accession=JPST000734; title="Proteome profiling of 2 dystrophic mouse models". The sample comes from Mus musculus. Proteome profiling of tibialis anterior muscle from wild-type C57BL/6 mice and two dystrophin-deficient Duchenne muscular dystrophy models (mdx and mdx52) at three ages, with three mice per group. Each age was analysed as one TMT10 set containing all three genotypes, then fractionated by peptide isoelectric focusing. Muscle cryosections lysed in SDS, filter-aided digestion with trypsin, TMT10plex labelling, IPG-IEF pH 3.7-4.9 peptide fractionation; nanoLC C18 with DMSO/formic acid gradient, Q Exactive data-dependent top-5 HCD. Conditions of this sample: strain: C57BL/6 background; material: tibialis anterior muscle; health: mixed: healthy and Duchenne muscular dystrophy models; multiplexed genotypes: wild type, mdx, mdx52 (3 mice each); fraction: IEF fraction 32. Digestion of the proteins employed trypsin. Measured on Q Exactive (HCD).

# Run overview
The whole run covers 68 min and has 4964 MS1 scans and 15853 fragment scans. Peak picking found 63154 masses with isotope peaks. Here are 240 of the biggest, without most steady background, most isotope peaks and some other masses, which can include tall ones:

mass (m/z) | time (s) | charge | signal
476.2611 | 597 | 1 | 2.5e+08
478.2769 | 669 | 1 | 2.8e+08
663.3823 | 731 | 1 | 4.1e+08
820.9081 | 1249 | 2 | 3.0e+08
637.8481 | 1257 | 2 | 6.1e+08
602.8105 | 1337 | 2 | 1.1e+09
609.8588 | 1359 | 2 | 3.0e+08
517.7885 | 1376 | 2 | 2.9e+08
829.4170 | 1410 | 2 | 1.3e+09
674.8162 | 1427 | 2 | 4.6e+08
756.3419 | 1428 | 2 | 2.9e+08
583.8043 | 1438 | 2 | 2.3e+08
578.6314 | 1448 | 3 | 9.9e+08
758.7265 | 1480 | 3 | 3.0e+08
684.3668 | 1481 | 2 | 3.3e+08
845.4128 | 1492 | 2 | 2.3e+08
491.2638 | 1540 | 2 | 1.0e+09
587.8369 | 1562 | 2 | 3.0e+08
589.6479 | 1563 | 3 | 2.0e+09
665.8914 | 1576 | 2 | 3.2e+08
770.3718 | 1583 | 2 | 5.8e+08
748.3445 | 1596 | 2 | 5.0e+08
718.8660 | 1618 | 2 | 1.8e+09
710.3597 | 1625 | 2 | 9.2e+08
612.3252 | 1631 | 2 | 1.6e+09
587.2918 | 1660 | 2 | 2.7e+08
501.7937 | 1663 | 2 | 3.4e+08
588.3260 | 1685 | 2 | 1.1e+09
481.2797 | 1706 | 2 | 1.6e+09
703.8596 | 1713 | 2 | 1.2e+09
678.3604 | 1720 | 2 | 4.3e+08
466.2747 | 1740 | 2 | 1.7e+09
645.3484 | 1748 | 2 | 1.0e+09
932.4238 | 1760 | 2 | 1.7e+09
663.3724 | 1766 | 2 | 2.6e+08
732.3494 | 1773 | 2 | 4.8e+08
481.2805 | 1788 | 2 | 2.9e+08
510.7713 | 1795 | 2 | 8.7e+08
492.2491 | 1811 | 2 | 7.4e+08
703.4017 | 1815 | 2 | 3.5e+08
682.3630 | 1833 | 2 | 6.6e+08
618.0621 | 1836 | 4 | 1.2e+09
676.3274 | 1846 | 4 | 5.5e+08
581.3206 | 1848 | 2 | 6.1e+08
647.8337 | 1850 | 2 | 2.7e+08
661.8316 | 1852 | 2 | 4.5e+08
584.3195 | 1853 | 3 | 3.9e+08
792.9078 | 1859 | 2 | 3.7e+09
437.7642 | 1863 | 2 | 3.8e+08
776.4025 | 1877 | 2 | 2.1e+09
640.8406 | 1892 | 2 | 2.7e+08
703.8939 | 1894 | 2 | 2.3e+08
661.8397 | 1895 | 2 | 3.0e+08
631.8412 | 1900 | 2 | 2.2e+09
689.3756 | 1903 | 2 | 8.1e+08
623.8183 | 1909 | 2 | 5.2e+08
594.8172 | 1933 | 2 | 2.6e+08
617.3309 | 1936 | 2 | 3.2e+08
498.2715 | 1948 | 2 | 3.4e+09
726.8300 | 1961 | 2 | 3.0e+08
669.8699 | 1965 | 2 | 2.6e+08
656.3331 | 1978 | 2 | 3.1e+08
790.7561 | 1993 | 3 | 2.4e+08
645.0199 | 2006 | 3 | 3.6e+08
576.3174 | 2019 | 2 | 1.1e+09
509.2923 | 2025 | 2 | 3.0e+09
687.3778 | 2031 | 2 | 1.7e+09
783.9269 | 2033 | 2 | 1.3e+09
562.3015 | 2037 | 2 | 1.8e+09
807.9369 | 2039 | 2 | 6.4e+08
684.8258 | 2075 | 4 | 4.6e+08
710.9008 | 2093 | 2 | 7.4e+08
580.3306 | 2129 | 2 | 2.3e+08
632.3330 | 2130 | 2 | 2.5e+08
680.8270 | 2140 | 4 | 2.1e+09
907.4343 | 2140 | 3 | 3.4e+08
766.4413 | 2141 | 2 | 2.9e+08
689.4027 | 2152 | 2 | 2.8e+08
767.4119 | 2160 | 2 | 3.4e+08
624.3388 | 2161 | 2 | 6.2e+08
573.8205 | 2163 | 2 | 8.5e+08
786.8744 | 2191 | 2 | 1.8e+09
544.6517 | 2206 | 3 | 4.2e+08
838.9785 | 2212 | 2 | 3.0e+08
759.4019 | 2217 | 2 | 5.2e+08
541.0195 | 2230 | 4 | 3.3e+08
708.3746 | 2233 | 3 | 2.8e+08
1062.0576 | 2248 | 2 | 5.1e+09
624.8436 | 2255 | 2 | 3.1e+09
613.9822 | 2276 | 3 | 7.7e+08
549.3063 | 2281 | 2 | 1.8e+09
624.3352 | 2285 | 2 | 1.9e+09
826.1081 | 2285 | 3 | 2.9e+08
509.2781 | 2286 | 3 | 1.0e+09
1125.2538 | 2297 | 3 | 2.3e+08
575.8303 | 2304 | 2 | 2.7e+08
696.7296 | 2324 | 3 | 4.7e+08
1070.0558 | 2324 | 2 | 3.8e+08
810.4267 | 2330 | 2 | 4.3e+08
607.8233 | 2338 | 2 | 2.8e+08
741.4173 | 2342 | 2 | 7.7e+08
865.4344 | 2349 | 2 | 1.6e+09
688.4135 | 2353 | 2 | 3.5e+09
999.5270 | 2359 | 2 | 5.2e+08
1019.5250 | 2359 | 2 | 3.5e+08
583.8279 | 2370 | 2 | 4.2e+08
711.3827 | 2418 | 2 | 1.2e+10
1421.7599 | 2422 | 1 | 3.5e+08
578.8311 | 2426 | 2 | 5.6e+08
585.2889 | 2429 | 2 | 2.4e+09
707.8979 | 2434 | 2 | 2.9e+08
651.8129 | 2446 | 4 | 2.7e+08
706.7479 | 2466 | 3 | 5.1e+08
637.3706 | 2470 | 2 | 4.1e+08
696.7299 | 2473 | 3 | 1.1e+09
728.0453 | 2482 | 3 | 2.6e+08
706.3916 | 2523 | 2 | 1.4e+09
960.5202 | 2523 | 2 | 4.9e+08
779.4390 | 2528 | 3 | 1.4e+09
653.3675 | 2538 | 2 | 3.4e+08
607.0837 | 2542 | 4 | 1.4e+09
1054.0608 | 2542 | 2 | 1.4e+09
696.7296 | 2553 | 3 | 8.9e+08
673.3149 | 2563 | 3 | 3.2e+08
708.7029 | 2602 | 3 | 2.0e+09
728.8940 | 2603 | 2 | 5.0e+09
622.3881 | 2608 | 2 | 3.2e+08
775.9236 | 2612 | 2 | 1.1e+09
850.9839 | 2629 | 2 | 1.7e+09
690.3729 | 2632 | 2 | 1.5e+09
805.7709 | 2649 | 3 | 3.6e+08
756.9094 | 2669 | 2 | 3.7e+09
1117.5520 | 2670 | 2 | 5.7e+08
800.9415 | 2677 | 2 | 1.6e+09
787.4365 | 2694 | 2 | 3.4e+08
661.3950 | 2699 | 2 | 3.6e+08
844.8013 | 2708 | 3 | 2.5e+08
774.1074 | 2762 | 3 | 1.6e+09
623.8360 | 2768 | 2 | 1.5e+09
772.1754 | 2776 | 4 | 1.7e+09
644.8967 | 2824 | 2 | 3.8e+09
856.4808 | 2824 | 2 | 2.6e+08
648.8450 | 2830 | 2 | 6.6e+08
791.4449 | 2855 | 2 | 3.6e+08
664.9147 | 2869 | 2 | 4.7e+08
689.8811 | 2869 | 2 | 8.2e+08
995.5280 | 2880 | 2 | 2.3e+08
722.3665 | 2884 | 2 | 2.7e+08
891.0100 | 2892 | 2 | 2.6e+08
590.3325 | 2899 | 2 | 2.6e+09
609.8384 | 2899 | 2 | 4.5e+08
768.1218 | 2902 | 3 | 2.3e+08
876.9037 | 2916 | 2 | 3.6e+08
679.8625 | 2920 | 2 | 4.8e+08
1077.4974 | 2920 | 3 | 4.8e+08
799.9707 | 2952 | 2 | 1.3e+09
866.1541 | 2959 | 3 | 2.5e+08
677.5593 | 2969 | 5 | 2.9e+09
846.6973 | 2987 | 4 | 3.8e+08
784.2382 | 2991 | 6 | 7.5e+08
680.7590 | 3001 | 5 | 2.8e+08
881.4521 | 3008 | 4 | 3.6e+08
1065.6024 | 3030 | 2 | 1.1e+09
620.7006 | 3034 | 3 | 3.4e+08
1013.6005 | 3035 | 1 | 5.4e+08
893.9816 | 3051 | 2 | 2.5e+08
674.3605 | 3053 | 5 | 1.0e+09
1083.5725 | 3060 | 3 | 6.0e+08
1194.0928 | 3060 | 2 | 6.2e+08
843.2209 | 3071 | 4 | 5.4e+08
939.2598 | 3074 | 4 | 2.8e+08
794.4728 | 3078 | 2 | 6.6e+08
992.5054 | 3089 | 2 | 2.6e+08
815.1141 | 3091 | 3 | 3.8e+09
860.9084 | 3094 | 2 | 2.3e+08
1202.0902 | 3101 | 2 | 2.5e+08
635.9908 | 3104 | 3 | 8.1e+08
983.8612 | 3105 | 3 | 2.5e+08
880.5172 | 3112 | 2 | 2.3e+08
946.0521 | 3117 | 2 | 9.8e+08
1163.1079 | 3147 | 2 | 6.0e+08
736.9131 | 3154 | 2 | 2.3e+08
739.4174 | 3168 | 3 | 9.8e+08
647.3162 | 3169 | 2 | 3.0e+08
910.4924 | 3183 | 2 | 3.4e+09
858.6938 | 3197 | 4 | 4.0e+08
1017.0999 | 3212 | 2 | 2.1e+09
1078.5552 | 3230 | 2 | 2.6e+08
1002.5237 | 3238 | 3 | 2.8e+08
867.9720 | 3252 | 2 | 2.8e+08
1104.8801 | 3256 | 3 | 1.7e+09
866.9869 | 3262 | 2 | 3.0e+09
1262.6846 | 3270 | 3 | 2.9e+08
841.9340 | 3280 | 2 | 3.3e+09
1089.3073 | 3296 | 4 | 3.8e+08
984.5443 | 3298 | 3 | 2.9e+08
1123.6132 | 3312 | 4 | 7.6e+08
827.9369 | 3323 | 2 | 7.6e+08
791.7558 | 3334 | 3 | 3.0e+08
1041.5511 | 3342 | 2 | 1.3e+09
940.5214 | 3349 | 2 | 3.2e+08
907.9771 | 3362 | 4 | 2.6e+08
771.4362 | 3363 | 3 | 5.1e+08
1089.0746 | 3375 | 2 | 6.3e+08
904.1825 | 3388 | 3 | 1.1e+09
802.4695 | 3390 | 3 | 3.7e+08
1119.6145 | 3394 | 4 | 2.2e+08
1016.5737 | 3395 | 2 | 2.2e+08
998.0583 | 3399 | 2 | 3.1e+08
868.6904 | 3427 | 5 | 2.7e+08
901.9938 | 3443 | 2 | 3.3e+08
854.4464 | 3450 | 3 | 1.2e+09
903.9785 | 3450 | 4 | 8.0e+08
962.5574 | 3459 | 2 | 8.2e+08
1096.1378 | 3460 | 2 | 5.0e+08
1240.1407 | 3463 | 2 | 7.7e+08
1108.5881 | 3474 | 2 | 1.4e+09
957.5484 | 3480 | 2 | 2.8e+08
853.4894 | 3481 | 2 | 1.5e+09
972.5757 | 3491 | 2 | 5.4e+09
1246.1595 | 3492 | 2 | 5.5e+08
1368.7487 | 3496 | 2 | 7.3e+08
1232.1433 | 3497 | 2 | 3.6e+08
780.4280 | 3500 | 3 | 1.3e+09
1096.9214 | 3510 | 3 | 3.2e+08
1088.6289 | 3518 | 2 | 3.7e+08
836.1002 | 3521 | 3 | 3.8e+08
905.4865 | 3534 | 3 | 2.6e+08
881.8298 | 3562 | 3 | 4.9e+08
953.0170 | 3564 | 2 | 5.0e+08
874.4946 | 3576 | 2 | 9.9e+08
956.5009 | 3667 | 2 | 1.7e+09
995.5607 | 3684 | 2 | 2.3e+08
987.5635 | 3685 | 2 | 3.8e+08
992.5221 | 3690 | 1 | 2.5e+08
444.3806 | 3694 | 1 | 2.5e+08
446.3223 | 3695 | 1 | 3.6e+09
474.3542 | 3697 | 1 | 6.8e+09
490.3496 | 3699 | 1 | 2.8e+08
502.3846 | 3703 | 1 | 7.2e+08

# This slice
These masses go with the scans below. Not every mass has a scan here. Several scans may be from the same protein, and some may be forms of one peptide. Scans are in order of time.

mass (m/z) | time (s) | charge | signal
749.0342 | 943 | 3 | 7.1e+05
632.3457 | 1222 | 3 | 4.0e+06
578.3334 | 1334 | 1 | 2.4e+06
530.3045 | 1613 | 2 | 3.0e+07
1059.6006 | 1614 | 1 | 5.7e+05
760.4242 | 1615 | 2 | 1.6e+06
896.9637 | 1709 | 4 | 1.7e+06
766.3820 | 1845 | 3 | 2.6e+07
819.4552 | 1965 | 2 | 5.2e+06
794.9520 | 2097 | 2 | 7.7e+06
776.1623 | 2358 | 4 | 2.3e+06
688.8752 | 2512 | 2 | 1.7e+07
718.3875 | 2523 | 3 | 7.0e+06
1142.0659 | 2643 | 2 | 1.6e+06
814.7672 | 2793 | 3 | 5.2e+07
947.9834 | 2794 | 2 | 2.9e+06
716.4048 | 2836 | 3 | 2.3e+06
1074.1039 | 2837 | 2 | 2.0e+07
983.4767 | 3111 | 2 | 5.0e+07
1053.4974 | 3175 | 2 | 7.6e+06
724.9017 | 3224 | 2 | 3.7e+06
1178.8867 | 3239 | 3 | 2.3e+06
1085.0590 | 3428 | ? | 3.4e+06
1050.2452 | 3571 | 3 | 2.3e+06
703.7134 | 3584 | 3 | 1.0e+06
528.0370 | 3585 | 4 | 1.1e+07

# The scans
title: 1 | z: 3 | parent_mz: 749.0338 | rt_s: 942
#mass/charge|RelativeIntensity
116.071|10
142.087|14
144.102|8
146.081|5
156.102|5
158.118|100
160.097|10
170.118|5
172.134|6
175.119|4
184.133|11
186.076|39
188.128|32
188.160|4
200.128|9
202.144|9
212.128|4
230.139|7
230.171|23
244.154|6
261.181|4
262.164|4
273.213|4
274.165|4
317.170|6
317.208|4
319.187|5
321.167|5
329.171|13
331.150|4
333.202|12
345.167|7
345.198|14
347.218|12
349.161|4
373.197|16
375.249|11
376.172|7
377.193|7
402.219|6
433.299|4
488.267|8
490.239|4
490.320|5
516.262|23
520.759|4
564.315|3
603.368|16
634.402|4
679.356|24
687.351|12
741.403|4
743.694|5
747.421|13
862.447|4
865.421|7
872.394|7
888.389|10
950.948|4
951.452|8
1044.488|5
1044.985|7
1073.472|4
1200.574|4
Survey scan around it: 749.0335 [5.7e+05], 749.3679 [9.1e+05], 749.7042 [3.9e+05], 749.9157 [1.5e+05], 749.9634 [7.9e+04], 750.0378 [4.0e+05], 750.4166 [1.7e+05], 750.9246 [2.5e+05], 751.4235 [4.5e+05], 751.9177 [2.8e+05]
Peptide candidates:
  (+229.16)-DGNP(+15.99)GSDGQPGRDGSP(+15.99)GGK(+229.16) 65%
Assigned peaks: 433.299 y2, 490.320 y3, 603.368 y4, 747.421 y6, 862.447 y7, 679.356 y12 2+, 865.421 y16 2+, 950.948 y18 2+, 345.198 b1, 402.219 b2, 516.262 b3, 888.389 b7, 1073.472 b9, 488.267 a3, 230.171 tag ion, 951.452 y18 2+ isotope

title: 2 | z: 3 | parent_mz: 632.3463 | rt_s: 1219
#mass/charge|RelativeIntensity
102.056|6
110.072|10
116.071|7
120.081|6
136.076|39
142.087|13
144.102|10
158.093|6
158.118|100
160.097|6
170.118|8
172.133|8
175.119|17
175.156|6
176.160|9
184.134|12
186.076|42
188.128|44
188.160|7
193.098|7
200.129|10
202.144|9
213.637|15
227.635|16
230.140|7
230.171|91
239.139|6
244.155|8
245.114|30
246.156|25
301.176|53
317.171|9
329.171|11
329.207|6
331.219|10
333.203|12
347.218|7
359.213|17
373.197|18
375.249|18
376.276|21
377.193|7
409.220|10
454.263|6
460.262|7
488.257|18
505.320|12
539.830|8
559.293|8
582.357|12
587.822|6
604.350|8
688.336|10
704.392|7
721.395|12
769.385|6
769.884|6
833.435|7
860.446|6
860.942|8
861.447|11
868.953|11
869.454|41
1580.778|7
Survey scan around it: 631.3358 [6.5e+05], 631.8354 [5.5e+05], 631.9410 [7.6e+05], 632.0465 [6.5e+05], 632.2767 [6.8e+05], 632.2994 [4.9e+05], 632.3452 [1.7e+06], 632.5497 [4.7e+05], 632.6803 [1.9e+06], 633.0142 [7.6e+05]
Peptide candidates:
  (+229.16)-EEAEEK(+229.16)SEEK(+229.16) 99%
Assigned peaks: 376.276 y1, 505.320 y2, 721.395 y4, 539.830 y5 2+, 604.350 y6 2+, 704.392 y8 2+, 359.213 b1, 488.257 b2, 559.293 b3, 688.336 b4, 587.822 b6 2+, 244.155 y2-H2O 2+, 331.219 a1, 460.262 a2, 102.056 imm E, 230.171 tag ion

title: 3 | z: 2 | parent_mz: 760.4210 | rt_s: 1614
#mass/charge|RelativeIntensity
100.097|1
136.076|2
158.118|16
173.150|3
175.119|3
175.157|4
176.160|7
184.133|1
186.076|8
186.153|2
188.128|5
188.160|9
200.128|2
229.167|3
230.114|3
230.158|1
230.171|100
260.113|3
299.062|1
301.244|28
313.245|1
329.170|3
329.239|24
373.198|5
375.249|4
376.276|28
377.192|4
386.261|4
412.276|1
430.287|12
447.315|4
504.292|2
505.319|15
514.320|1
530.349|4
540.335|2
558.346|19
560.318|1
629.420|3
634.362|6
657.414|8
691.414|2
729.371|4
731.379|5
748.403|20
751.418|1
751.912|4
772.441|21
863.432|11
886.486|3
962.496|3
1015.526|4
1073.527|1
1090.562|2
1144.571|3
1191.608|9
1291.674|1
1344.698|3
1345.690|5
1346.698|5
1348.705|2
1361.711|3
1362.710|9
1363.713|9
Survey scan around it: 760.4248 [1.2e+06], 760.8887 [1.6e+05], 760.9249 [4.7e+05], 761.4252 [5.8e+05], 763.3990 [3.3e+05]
Peptide candidates:
  (+229.16)-VTQVDNEEK(+229.16) 99%
Assigned peaks: 376.276 y1, 505.319 y2, 634.362 y3, 748.403 y4, 863.432 y5, 962.496 y6, 1090.562 y7, 1191.608 y8, 329.239 b1, 430.287 b2, 558.346 b3, 657.414 b4, 772.441 b5, 886.486 b6, 1015.526 b7, 1144.571 b8, 731.379 y4-NH3, 1073.527 y7-NH3, 412.276 b2-H2O, 540.335 b3-H2O, 301.244 a1, 530.349 a3, 629.420 a4, 751.418 precursor-H2O 2+, 751.912 precursor-NH3 2+, 230.114 TQ internal, 230.171 tag ion

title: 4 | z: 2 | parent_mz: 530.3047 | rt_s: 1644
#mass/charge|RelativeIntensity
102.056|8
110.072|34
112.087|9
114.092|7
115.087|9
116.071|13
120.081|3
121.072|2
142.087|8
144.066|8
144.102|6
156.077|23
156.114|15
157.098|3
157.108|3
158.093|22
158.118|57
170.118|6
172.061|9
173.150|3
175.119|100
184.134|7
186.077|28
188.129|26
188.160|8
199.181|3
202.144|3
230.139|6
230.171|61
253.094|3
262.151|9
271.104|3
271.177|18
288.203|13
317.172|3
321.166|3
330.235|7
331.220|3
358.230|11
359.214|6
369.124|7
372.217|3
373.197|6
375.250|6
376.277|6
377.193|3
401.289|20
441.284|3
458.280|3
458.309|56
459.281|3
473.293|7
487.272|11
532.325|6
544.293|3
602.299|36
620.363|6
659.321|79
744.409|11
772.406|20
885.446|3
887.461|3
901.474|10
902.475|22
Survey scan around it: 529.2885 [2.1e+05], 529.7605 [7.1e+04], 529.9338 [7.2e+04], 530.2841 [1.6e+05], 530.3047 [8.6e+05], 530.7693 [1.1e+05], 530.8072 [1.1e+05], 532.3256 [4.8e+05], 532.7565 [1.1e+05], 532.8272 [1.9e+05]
Peptide candidates:
  (+229.16)-QEN(+0.98)GILR 95%
Assigned peaks: 175.119 y1, 288.203 y2, 401.289 y3, 458.309 y4, 358.230 b1, 487.272 b2, 602.299 b3, 659.321 b4, 772.406 b5, 157.108 y1-H2O, 158.093 y1-NH3, 271.177 y2-NH3, 441.284 y4-NH3, 330.235 a1, 459.281 a2, 744.409 a5, 102.056 imm E, 112.087 imm R-NH3, 230.171 tag ion

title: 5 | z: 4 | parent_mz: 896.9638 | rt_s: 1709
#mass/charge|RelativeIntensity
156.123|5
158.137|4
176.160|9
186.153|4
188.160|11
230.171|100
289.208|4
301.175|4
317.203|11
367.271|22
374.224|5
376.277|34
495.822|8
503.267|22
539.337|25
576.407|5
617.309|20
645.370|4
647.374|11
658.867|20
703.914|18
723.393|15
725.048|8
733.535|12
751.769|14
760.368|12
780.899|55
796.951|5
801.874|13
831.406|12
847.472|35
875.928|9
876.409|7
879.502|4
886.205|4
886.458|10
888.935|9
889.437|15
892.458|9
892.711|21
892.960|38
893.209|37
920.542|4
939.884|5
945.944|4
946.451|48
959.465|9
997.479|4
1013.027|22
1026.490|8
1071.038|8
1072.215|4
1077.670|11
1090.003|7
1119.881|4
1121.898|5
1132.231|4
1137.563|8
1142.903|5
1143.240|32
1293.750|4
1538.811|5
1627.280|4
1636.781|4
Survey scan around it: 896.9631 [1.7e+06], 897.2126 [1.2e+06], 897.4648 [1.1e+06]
Peptide candidates:
  (+229.16)-SGENE(+14.02)AQK(+229.16)EDSEDTGELSESQEK(+229.16)K(+229.16) 90%
Assigned peaks: 376.277 y1, 733.535 y2, 367.271 y2 2+, 495.822 y4 2+, 1077.670 y5, 539.337 y5 2+, 1293.750 y7, 647.374 y7 2+, 703.914 y8 2+, 796.951 y10 2+, 847.472 y11 2+, 1013.027 y14 2+, 317.203 b1, 374.224 b2, 503.267 b3, 617.309 b4, 760.368 b5, 831.406 b6, 959.465 b7, 658.867 b8 2+, 723.393 b9 2+, 780.899 b10 2+, 888.935 b12 2+, 946.451 b13 2+, 1090.003 b16 2+, 289.208 a1, 892.458 precursor-H2O 4+, 892.711 precursor-NH3 4+, 230.171 tag ion, 889.437 b12 2+ isotope, 892.960 precursor-NH3 4+ isotope, 893.209 precursor-NH3 4+ 2nd isotope

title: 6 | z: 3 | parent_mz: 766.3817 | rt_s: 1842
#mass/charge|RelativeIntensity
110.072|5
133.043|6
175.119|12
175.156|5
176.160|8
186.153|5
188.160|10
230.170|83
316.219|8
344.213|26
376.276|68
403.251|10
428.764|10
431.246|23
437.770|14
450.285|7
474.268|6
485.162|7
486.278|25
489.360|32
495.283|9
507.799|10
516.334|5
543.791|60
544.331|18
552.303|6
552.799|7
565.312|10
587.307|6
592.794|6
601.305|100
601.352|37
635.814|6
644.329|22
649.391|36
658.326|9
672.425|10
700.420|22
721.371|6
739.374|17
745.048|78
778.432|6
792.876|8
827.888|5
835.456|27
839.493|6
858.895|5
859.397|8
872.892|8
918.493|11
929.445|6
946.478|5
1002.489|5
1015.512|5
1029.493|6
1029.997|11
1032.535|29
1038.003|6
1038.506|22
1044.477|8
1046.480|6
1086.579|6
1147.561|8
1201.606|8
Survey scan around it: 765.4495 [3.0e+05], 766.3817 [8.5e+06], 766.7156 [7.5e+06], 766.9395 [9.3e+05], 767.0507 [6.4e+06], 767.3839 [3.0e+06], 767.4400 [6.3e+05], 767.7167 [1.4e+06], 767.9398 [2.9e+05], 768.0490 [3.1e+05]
Peptide candidates:
  (+229.16)-NSLGVRDDDNM(+15.99)GEC(+57.02)LK(+229.16) 99%
Assigned peaks: 376.276 y1, 489.360 y2, 649.391 y3, 778.432 y4, 835.456 y5, 344.213 b1, 431.246 b2, 544.331 b3, 601.352 b4, 700.420 b5, 428.764 b6 2+, 486.278 b7 2+, 1086.579 b8, 543.791 b8 2+, 1201.606 b9, 601.305 b9 2+, 658.326 b10 2+, 918.493 y6-CH4SO, 1032.535 y7-CH4SO, 1147.561 y8-CH4SO, 839.493 b6-NH3, 592.794 b9-NH3 2+, 316.219 a1, 403.251 a2, 516.334 a3, 672.425 a5, 745.048 precursor-CH4SO 3+, 133.043 imm C(cam), 230.170 tag ion

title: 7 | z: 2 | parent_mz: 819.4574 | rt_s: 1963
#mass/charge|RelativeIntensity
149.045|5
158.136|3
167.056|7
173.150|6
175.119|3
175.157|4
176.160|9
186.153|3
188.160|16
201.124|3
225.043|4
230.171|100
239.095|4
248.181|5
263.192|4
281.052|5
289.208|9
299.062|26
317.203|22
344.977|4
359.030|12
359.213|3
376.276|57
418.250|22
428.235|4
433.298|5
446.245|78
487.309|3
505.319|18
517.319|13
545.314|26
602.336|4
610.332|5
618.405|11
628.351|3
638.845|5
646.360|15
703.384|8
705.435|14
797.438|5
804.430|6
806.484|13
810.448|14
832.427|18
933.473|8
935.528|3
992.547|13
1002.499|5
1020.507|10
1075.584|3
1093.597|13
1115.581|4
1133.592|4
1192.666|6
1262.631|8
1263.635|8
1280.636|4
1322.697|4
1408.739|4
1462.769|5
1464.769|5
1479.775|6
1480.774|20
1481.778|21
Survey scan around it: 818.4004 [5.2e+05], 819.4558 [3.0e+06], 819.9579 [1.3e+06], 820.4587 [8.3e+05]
Peptide candidates:
  (+229.16)-SEVTGETSLEK(+229.16) 99%
Assigned peaks: 376.276 y1, 505.319 y2, 618.405 y3, 705.435 y4, 806.484 y5, 935.528 y6, 992.547 y7, 1093.597 y8, 1192.666 y9, 317.203 b1, 446.245 b2, 545.314 b3, 646.360 b4, 703.384 b5, 832.427 b6, 933.473 b7, 1020.507 b8, 1133.592 b9, 1262.631 b10, 487.309 y2-H2O, 1075.584 y8-H2O, 428.235 b2-H2O, 628.351 b4-H2O, 1002.499 b8-H2O, 1115.581 b9-H2O, 289.208 a1, 418.250 a2, 517.319 a3, 804.430 a6, 810.448 precursor-H2O 2+, 201.124 VT internal, 230.171 tag ion, 1263.635 b10 isotope

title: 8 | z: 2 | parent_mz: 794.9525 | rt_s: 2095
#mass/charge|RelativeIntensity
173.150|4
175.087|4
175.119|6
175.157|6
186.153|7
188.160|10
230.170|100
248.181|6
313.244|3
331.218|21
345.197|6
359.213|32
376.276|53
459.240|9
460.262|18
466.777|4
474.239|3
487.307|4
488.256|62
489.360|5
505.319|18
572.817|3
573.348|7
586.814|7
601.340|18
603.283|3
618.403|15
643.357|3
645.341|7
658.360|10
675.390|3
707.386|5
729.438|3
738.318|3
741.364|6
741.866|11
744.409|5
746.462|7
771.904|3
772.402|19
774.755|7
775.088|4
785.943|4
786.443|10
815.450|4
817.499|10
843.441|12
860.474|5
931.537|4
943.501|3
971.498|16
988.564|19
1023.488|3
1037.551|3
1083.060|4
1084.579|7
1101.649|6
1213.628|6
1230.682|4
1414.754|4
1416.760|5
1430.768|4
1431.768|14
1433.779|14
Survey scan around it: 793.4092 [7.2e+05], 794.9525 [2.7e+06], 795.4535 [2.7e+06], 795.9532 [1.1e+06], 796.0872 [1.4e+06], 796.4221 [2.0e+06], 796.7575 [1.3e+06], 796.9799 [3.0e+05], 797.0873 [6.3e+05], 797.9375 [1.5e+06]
Peptide candidates:
  (+229.16)-EEIGNAQLEK(+229.16) 99%
Assigned peaks: 376.276 y1, 505.319 y2, 618.403 y3, 746.462 y4, 817.499 y5, 931.537 y6, 988.564 y7, 1101.649 y8, 1230.682 y9, 359.213 b1, 488.256 b2, 601.340 b3, 658.360 b4, 772.402 b5, 843.441 b6, 971.498 b7, 1084.579 b8, 1213.628 b9, 487.307 y2-H2O, 729.438 y4-NH3, 331.218 a1, 460.262 a2, 573.348 a3, 744.409 a5, 815.450 a6, 943.501 a7, 785.943 precursor-H2O 2+, 786.443 precursor-NH3 2+, 230.170 tag ion

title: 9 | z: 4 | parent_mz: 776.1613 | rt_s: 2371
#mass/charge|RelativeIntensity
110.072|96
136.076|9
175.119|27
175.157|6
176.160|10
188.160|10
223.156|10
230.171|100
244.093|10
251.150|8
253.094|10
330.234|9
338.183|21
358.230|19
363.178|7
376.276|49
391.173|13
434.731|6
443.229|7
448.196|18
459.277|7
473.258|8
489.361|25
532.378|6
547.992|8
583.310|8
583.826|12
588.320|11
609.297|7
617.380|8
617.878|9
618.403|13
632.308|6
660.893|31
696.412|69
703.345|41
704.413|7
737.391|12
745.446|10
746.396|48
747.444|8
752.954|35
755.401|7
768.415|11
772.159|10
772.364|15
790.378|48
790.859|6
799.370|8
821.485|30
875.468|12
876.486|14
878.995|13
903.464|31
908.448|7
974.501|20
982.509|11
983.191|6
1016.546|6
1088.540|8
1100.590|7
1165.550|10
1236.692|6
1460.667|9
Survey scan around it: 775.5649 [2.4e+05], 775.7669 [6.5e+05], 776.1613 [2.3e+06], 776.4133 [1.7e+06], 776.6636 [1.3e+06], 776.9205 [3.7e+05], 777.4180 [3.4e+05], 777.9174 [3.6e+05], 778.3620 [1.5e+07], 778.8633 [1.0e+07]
Peptide candidates:
  (+229.16)-QTEDSLANEQDHLASK(+229.16)EEELK(+229.16) 99%
Assigned peaks: 376.276 y1, 489.361 y2, 618.403 y3, 747.444 y4, 876.486 y5, 617.380 y6 2+, 660.893 y7 2+, 696.412 y8 2+, 752.954 y9 2+, 821.485 y10 2+, 547.992 y10 3+, 878.995 y11 2+, 358.230 b1, 459.277 b2, 588.320 b3, 703.345 b4, 790.378 b5, 903.464 b6, 974.501 b7, 1088.540 b8, 1460.667 b11, 799.370 b12 2+, 772.364 b5-H2O, 790.859 b12-NH3 2+, 330.234 a1, 875.468 a6, 223.156 HL-CO internal, 244.093 NE internal, 251.150 HL internal, 253.094 DH internal, 110.072 imm H, 230.171 tag ion, 617.878 y6 2+ isotope

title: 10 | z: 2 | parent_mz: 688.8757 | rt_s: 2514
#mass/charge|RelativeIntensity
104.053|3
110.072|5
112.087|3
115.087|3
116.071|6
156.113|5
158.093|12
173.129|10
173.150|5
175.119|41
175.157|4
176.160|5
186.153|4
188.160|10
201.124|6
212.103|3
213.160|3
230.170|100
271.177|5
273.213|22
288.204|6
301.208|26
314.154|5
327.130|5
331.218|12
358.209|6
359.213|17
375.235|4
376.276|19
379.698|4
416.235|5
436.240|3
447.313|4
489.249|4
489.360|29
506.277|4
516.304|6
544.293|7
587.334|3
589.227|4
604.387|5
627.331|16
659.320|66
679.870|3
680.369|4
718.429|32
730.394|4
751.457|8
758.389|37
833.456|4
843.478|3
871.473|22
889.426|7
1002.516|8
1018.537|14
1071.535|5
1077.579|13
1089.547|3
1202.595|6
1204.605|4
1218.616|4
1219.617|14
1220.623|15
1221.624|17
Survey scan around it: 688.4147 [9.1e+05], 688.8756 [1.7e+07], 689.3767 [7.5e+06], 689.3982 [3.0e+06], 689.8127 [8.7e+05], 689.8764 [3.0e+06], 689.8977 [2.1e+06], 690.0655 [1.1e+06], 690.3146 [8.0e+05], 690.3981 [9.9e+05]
Peptide candidates:
  (+229.16)-EGQDVIMSIR 99%
Assigned peaks: 175.119 y1, 288.204 y2, 375.235 y3, 506.277 y4, 718.429 y6, 833.456 y7, 1018.537 y9, 359.213 b1, 416.235 b2, 544.293 b3, 659.320 b4, 758.389 b5, 871.473 b6, 1002.516 b7, 1089.547 b8, 158.093 y1-NH3, 271.177 y2-NH3, 358.209 y3-NH3, 489.249 y4-NH3, 1071.535 b8-H2O, 331.218 a1, 516.304 a3, 730.394 a5, 843.478 a6, 679.870 precursor-H2O 2+, 173.129 SI-CO internal, 201.124 SI internal, 213.160 VI internal, 104.053 imm M, 112.087 imm R-NH3, 230.170 tag ion, 680.369 precursor-H2O 2+ isotope

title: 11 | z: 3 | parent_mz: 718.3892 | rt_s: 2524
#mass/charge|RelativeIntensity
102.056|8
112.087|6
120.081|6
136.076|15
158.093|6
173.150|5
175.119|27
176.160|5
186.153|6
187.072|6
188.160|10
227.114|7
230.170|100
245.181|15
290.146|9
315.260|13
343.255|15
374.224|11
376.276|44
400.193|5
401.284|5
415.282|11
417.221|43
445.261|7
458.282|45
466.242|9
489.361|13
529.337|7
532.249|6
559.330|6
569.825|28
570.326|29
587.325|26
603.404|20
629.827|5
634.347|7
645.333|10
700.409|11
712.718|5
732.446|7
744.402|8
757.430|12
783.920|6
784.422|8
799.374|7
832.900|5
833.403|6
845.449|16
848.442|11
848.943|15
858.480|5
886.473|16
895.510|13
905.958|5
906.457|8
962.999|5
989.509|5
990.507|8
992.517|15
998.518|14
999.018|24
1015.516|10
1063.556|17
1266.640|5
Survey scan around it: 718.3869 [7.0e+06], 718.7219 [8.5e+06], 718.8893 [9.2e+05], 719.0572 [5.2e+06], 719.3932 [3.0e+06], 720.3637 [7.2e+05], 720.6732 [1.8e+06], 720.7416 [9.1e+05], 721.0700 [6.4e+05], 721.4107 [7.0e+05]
Peptide candidates:
  (+229.16)-IDELGEESRYENIK(+229.16) 99%
Assigned peaks: 376.276 y1, 489.361 y2, 245.181 y2 2+, 603.404 y3, 732.446 y4, 895.510 y5, 569.825 y7 2+, 634.347 y8 2+, 783.920 y11 2+, 848.442 y12 2+, 905.958 y13 2+, 343.255 b1, 458.282 b2, 587.325 b3, 700.409 b4, 757.430 b5, 886.473 b6, 1015.516 b7, 629.827 b9 2+, 832.900 b12 2+, 315.260 a1, 559.330 a3, 858.480 a6, 712.718 precursor-NH3 3+, 187.072 GE internal, 102.056 imm E, 112.087 imm R-NH3, 136.076 imm Y, 230.170 tag ion, 570.326 y7 2+ isotope, 784.422 y11 2+ isotope, 833.403 b12 2+ isotope, 848.943 y12 2+ isotope, 906.457 y13 2+ isotope

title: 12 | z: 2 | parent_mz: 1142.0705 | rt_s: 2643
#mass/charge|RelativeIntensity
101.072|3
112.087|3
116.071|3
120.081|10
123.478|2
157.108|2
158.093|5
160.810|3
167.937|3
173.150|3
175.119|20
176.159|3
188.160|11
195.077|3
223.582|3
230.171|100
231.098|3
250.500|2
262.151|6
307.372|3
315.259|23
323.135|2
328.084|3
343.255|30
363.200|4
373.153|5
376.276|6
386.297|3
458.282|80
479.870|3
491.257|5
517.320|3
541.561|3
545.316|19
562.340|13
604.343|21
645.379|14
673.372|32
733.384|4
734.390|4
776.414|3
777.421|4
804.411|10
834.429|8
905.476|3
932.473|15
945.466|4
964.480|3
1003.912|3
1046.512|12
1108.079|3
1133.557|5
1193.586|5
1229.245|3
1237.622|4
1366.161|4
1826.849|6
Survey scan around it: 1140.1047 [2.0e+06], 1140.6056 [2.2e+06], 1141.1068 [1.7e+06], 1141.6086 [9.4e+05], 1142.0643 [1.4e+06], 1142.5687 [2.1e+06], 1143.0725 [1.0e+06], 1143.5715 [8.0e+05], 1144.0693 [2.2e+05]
Peptide candidates:
  (+229.16)-LDSQMQNFQQTEIQTSR 99%
Assigned peaks: 175.119 y1, 262.151 y2, 363.200 y3, 491.257 y4, 604.343 y5, 733.384 y6, 834.429 y7, 1237.622 y10, 343.255 b1, 458.282 b2, 545.316 b3, 673.372 b4, 804.411 b5, 932.473 b6, 1046.512 b7, 1193.586 b8, 157.108 y1-H2O, 158.093 y1-NH3, 945.466 y8-NH3, 315.259 a1, 517.320 a3, 645.379 a4, 776.414 a5, 1133.557 precursor-NH3 2+, 231.098 TE internal, 101.072 imm Q, 112.087 imm R-NH3, 120.081 imm F, 230.171 tag ion

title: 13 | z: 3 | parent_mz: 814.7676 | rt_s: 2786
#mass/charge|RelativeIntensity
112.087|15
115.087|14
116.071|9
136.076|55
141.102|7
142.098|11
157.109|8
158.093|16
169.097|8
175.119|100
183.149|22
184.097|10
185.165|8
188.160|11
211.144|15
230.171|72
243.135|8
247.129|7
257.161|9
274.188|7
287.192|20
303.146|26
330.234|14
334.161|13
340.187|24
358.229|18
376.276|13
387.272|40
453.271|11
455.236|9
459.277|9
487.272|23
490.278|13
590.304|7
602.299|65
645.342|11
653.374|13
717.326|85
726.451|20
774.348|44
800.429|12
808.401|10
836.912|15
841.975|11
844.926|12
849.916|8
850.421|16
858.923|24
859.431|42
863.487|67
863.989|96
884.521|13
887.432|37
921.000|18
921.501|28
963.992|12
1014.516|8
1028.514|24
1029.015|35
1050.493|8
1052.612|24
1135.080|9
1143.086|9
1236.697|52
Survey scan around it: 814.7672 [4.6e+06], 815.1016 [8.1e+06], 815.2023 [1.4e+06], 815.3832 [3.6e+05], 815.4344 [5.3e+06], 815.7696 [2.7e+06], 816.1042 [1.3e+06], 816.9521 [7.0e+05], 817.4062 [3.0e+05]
Peptide candidates:
  (+229.16)-GAEDDGIYRPSPAGTPLELVR 99%
Assigned peaks: 175.119 y1, 274.188 y2, 387.272 y3, 726.451 y6, 884.521 y8, 1052.612 y10, 1236.697 y12, 863.487 y16 2+, 921.000 y17 2+, 287.192 b1, 358.229 b2, 487.272 b3, 602.299 b4, 717.326 b5, 774.348 b6, 887.432 b7, 1050.493 b8, 808.401 b14 2+, 858.923 b15 2+, 963.992 b17 2+, 1028.514 b18 2+, 157.109 y1-H2O, 158.093 y1-NH3, 257.161 y2-NH3, 849.916 b15-H2O 2+, 330.234 a2, 459.277 a3, 859.431 a7, 141.102 PA-CO internal, 169.097 PA internal, 183.149 PL-CO internal, 211.144 PL internal, 243.135 LE internal, 340.187 PLE internal, 453.271 PLEL internal, 490.278 GIYR internal, 112.087 imm R-NH3, 136.076 imm Y, 230.171 tag ion, 850.421 b15-H2O 2+ isotope, 863.989 y16 2+ isotope, 921.501 y17 2+ isotope, 1029.015 b18 2+ isotope

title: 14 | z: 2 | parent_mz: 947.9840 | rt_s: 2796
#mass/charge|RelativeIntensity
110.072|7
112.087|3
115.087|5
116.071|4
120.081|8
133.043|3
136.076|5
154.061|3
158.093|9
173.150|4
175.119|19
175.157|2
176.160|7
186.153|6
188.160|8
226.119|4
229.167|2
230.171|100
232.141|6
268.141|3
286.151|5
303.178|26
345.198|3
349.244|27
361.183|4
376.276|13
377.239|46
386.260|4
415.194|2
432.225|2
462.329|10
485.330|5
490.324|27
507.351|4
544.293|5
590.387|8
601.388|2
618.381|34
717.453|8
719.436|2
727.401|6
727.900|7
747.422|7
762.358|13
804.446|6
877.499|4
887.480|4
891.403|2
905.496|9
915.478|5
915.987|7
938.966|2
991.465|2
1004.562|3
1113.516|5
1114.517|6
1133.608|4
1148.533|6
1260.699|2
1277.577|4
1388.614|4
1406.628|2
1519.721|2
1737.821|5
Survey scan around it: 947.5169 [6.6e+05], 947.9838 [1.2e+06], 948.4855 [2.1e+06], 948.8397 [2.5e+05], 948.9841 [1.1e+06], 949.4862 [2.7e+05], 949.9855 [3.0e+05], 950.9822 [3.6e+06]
Peptide candidates:
  (+229.16)-FLQEGTVEGC(+57.02)LEQR 99%
Assigned peaks: 175.119 y1, 303.178 y2, 432.225 y3, 762.358 y6, 891.403 y7, 1148.533 y10, 1277.577 y11, 377.239 b1, 490.324 b2, 618.381 b3, 747.422 b4, 804.446 b5, 905.496 b6, 1004.562 b7, 1133.608 b8, 158.093 y1-NH3, 286.151 y2-NH3, 415.194 y3-NH3, 1388.614 y12-NH3, 887.480 b6-H2O, 349.244 a1, 462.329 a2, 590.387 a3, 877.499 a6, 112.087 imm R-NH3, 120.081 imm F, 133.043 imm C(cam), 230.171 tag ion

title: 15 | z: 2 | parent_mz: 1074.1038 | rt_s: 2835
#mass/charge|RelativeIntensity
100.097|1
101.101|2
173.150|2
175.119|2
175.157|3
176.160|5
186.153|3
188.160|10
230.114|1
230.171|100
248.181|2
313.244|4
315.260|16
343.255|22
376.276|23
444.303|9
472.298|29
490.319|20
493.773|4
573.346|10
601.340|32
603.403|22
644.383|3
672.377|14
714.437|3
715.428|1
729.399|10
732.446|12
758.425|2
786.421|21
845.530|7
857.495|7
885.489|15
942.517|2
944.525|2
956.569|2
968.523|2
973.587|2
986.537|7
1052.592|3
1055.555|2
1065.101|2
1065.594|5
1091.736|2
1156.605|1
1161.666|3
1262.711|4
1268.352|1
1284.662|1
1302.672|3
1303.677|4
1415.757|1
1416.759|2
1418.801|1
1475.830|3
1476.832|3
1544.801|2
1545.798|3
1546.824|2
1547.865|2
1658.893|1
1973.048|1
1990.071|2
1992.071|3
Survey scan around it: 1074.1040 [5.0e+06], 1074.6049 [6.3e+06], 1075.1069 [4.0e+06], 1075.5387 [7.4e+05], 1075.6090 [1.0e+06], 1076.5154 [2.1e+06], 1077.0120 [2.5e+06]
Peptide candidates:
  (+229.16)-LEEAGGVTSTQIELNK(+229.16) 99%
Assigned peaks: 376.276 y1, 490.319 y2, 603.403 y3, 732.446 y4, 845.530 y5, 973.587 y6, 1161.666 y8, 1262.711 y9, 1418.801 y11, 1475.830 y12, 343.255 b1, 472.298 b2, 601.340 b3, 672.377 b4, 729.399 b5, 786.421 b6, 885.489 b7, 986.537 b8, 1302.672 b11, 1415.757 b12, 1544.801 b13, 714.437 y4-H2O, 956.569 y6-NH3, 1658.893 y14-NH3, 968.523 b8-H2O, 1055.555 b9-H2O, 1156.605 b10-H2O, 1284.662 b11-H2O, 315.260 a1, 444.303 a2, 573.346 a3, 644.383 a4, 758.425 a6, 857.495 a7, 1065.101 precursor-H2O 2+, 1065.594 precursor-NH3 2+, 230.114 TQ internal, 230.171 tag ion, 1303.677 b11 isotope, 1416.759 b12 isotope, 1476.832 y12 isotope, 1545.798 b13 isotope

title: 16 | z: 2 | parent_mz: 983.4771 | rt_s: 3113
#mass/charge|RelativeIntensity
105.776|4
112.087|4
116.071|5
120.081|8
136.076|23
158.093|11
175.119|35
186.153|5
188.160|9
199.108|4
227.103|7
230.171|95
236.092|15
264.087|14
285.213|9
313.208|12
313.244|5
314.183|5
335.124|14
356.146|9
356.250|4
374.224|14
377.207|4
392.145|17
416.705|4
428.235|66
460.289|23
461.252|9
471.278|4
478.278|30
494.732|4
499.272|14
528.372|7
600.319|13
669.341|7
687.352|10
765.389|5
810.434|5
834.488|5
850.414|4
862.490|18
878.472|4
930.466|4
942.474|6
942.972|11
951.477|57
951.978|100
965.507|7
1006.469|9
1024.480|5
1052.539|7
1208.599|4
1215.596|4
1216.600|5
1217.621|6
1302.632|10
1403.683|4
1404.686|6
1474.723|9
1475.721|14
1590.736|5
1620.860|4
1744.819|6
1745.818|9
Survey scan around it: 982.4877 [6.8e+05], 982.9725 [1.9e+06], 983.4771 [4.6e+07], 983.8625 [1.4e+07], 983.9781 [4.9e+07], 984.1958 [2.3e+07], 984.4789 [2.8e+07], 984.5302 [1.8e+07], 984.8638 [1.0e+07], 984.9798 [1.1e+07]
Peptide candidates:
  (+229.16)-M(+15.99)DATSYSSIASEFGVR 99%
Assigned peaks: 175.119 y1, 478.278 y4, 765.389 y7, 878.472 y8, 965.507 y9, 1052.539 y10, 1215.596 y11, 1302.632 y12, 1403.683 y13, 1474.723 y14, 377.207 b1, 158.093 y1-NH3, 314.183 y3-NH3, 461.252 y4-NH3, 428.235 b2-CH4SO, 499.272 b3-CH4SO, 600.319 b4-CH4SO, 687.352 b5-CH4SO, 850.414 b6-CH4SO, 1024.480 b8-CH4SO, 1208.599 b10-CH4SO, 951.477 precursor-CH4SO 2+, 112.087 imm R-NH3, 120.081 imm F, 136.076 imm Y, 230.171 tag ion, 951.978 precursor-CH4SO 2+ isotope, 1216.600 y11 isotope, 1404.686 y13 isotope, 1475.721 y14 isotope

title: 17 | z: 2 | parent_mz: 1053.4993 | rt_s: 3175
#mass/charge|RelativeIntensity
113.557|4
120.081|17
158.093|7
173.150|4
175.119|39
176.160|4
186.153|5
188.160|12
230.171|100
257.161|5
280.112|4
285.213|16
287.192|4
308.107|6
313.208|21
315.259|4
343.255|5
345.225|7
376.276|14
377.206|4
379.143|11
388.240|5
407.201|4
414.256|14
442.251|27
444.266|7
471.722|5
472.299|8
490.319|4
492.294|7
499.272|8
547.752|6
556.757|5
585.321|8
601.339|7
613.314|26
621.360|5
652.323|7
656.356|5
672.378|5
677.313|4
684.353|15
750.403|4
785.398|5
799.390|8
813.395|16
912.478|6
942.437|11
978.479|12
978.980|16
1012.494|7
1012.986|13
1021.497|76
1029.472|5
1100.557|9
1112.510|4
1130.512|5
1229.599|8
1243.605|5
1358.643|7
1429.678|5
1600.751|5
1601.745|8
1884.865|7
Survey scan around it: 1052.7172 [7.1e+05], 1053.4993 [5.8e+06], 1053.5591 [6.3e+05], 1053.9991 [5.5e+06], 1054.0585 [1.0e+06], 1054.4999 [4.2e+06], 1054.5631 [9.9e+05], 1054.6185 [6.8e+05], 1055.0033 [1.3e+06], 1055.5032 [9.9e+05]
Peptide candidates:
  (+229.16)-M(+15.99)EGNAEESTLFC(+57.02)FAVR 99%
Assigned peaks: 175.119 y1, 345.225 y3, 492.294 y4, 652.323 y5, 799.390 y6, 912.478 y7, 1100.557 y9, 1229.599 y10, 1358.643 y11, 1429.678 y12, 1600.751 y14, 377.206 b1, 677.313 b4, 158.093 y1-NH3, 257.161 y2-NH3, 442.251 b2-CH4SO, 499.272 b3-CH4SO, 613.314 b4-CH4SO, 684.353 b5-CH4SO, 813.395 b6-CH4SO, 942.437 b7-CH4SO, 1029.472 b8-CH4SO, 1130.512 b9-CH4SO, 1243.605 b10-CH4SO, 1021.497 precursor-CH4SO 2+, 120.081 imm F, 230.171 tag ion, 1601.745 y14 isotope

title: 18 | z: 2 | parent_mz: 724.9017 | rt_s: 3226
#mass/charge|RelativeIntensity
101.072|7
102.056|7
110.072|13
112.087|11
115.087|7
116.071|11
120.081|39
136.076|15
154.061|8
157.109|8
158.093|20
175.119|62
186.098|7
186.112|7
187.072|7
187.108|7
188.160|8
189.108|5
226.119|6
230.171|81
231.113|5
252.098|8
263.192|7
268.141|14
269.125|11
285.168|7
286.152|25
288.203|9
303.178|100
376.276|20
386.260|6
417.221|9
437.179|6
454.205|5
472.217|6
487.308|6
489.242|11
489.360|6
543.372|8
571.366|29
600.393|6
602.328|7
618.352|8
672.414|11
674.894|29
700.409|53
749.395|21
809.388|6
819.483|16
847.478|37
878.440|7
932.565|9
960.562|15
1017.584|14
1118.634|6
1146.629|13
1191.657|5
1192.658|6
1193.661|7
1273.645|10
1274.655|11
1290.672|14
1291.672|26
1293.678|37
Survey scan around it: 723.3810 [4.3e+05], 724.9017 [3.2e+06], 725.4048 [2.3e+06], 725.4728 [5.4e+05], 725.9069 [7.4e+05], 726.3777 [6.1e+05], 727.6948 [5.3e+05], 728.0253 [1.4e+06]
Peptide candidates:
  (+229.16)-LK(+100.02)EFLGEQR 90%
Assigned peaks: 175.119 y1, 303.178 y2, 489.242 y4, 602.328 y5, 749.395 y6, 878.440 y7, 571.366 b2, 700.409 b3, 847.478 b4, 960.562 b5, 1017.584 b6, 1146.629 b7, 157.109 y1-H2O, 158.093 y1-NH3, 285.168 y2-H2O, 286.152 y2-NH3, 472.217 y4-NH3, 543.372 a2, 672.414 a3, 819.483 a4, 932.565 a5, 1118.634 a7, 187.072 GE internal, 101.072 imm Q, 102.056 imm E, 112.087 imm R-NH3, 120.081 imm F, 230.171 tag ion

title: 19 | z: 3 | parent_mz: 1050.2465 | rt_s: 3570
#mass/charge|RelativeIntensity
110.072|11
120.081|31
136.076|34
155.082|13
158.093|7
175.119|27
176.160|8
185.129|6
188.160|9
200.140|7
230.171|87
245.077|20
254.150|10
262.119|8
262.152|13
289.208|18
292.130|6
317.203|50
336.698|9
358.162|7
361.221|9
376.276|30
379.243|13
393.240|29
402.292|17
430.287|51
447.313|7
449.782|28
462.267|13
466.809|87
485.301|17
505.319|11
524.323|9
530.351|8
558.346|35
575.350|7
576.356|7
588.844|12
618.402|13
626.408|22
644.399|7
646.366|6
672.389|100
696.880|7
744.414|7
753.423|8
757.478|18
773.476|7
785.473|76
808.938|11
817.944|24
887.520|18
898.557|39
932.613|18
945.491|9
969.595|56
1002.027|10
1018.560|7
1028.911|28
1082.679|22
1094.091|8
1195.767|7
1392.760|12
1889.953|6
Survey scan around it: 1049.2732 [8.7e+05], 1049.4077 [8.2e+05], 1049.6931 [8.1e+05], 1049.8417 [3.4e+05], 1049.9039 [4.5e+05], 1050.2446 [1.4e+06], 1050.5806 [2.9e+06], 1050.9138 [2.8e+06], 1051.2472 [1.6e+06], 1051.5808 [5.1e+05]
Peptide candidates: not identified

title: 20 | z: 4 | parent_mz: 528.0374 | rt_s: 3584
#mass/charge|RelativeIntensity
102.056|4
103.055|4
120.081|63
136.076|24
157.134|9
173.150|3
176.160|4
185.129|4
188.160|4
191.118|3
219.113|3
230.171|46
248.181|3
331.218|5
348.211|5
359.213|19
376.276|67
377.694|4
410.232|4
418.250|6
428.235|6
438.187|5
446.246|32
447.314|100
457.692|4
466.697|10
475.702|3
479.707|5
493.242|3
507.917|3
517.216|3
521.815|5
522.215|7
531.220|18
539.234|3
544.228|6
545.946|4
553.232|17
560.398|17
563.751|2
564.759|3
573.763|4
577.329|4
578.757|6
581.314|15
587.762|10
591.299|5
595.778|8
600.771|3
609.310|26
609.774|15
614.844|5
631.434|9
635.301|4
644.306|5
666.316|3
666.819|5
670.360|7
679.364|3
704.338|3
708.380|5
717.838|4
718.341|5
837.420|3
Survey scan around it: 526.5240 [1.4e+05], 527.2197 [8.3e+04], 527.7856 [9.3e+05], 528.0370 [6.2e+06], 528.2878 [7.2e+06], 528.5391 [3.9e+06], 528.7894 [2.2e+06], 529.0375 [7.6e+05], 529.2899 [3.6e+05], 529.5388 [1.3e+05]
Peptide candidates:
  (+229.16)-ESYVETELIFALAK(+229.16) + a calcium ion in place of two protons (+37.947 Da) (site open) 90%
Assigned peaks: 376.276 y1, 447.314 y2, 560.398 y3, 631.434 y4, 359.213 b1, 446.246 b2, 609.310 b3, 708.380 b4, 837.420 b5, 577.329 y8-H2O 2+, 428.235 b2-H2O, 591.299 b3-H2O, 331.218 a1, 418.250 a2, 581.314 a3, 157.134 AL-CO internal, 185.129 AL internal, 191.118 FA-CO internal, 219.113 FA internal, 102.056 imm E, 120.081 imm F, 136.076 imm Y, 230.171 tag ion

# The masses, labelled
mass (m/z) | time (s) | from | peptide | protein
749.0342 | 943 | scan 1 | (+229.16)-DGNP(+15.99)GSDGQPGRDGSP(+15.99)GGK(+229.16) (uncertain) | Col3a1, if the peptide is right
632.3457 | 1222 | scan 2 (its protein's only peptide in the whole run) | (+229.16)-EEAEEK(+229.16)SEEK(+229.16) | Ranbp1 (rests on one peptide)
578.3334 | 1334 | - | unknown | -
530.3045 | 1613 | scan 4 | (+229.16)-QEN(+0.98)GILR | Ktn1 (or a close relative)
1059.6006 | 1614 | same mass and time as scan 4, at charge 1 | (+229.16)-QEN(+0.98)GILR | Ktn1 (or a close relative)
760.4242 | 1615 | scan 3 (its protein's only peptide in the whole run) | (+229.16)-VTQVDNEEK(+229.16) | Nemp1 (rests on one peptide)
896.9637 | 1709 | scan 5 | (+229.16)-SGENE(+14.02)AQK(+229.16)EDSEDTGELSESQEK(+229.16)K(+229.16) | Sh3bgr
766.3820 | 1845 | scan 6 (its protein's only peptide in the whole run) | (+229.16)-NSLGVRDDDNM(+15.99)GEC(+57.02)LK(+229.16) | Irgm1 (rests on one peptide)
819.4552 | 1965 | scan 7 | (+229.16)-SEVTGETSLEK(+229.16) | Ifi204 (or a close relative)
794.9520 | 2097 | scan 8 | (+229.16)-EEIGNAQLEK(+229.16) | Ktn1
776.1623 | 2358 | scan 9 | (+229.16)-QTEDSLANEQDHLASK(+229.16)EEELK(+229.16) | Ktn1
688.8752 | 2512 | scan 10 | (+229.16)-EGQDVIMSIR | Speg
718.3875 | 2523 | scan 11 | (+229.16)-IDELGEESRYENIK(+229.16) | Xirp2
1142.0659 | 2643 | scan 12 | (+229.16)-LDSQMQNFQQTEIQTSR | Xirp2
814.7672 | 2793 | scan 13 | (+229.16)-GAEDDGIYRPSPAGTPLELVR | Speg
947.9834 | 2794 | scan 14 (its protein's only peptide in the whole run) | (+229.16)-FLQEGTVEGC(+57.02)LEQR | C2cd5 (rests on one peptide)
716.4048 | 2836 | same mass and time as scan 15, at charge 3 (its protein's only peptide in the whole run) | (+229.16)-LEEAGGVTSTQIELNK(+229.16) | Myh3 (rests on one peptide)
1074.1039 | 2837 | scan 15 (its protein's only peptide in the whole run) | (+229.16)-LEEAGGVTSTQIELNK(+229.16) | Myh3 (rests on one peptide)
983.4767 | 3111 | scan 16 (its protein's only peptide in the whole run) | (+229.16)-M(+15.99)DATSYSSIASEFGVR | Tmx3 (rests on one peptide)
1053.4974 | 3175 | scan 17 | (+229.16)-M(+15.99)EGNAEESTLFC(+57.02)FAVR | Cltc
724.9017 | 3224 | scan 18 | (+229.16)-LK(+100.02)EFLGEQR | Speg
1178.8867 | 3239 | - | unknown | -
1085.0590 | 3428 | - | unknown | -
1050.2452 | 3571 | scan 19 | unknown | -
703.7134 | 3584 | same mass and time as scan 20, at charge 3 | (+229.16)-ESYVETELIFALAK(+229.16) plus a calcium ion in place of two protons (+37.947 Da), site not determined | Cltc
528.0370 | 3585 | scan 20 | (+229.16)-ESYVETELIFALAK(+229.16) plus a calcium ion in place of two protons (+37.947 Da), site not determined | Cltc

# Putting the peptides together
- Scans 4, 8 and 9: 3 peptides of Kinectin (Ktn1, Q61595). These scans cover residues 427-433, 621-641 and 846-855 of its 1327 residues. 1 of the peptides could also come from a close relative.
- Scans 10, 13 and 18: 3 peptides of Striated muscle-specific serine/threonine-protein kinase (Speg, Q62407). These scans cover residues 887-896, 2369-2389 and 3233-3241 of its 3262 residues.
- Scans 11 and 12: 2 peptides of Xin actin-binding repeat-containing protein 2 (Xirp2, Q4U4S6). These scans cover residues 1233-1246 and 2602-2618 of its 3784 residues.
- Scans 17 and 20: 2 peptides of Clathrin heavy chain 1 (Cltc, Q68FD5). These scans cover residues 206-221 and 1166-1179 of its 1675 residues.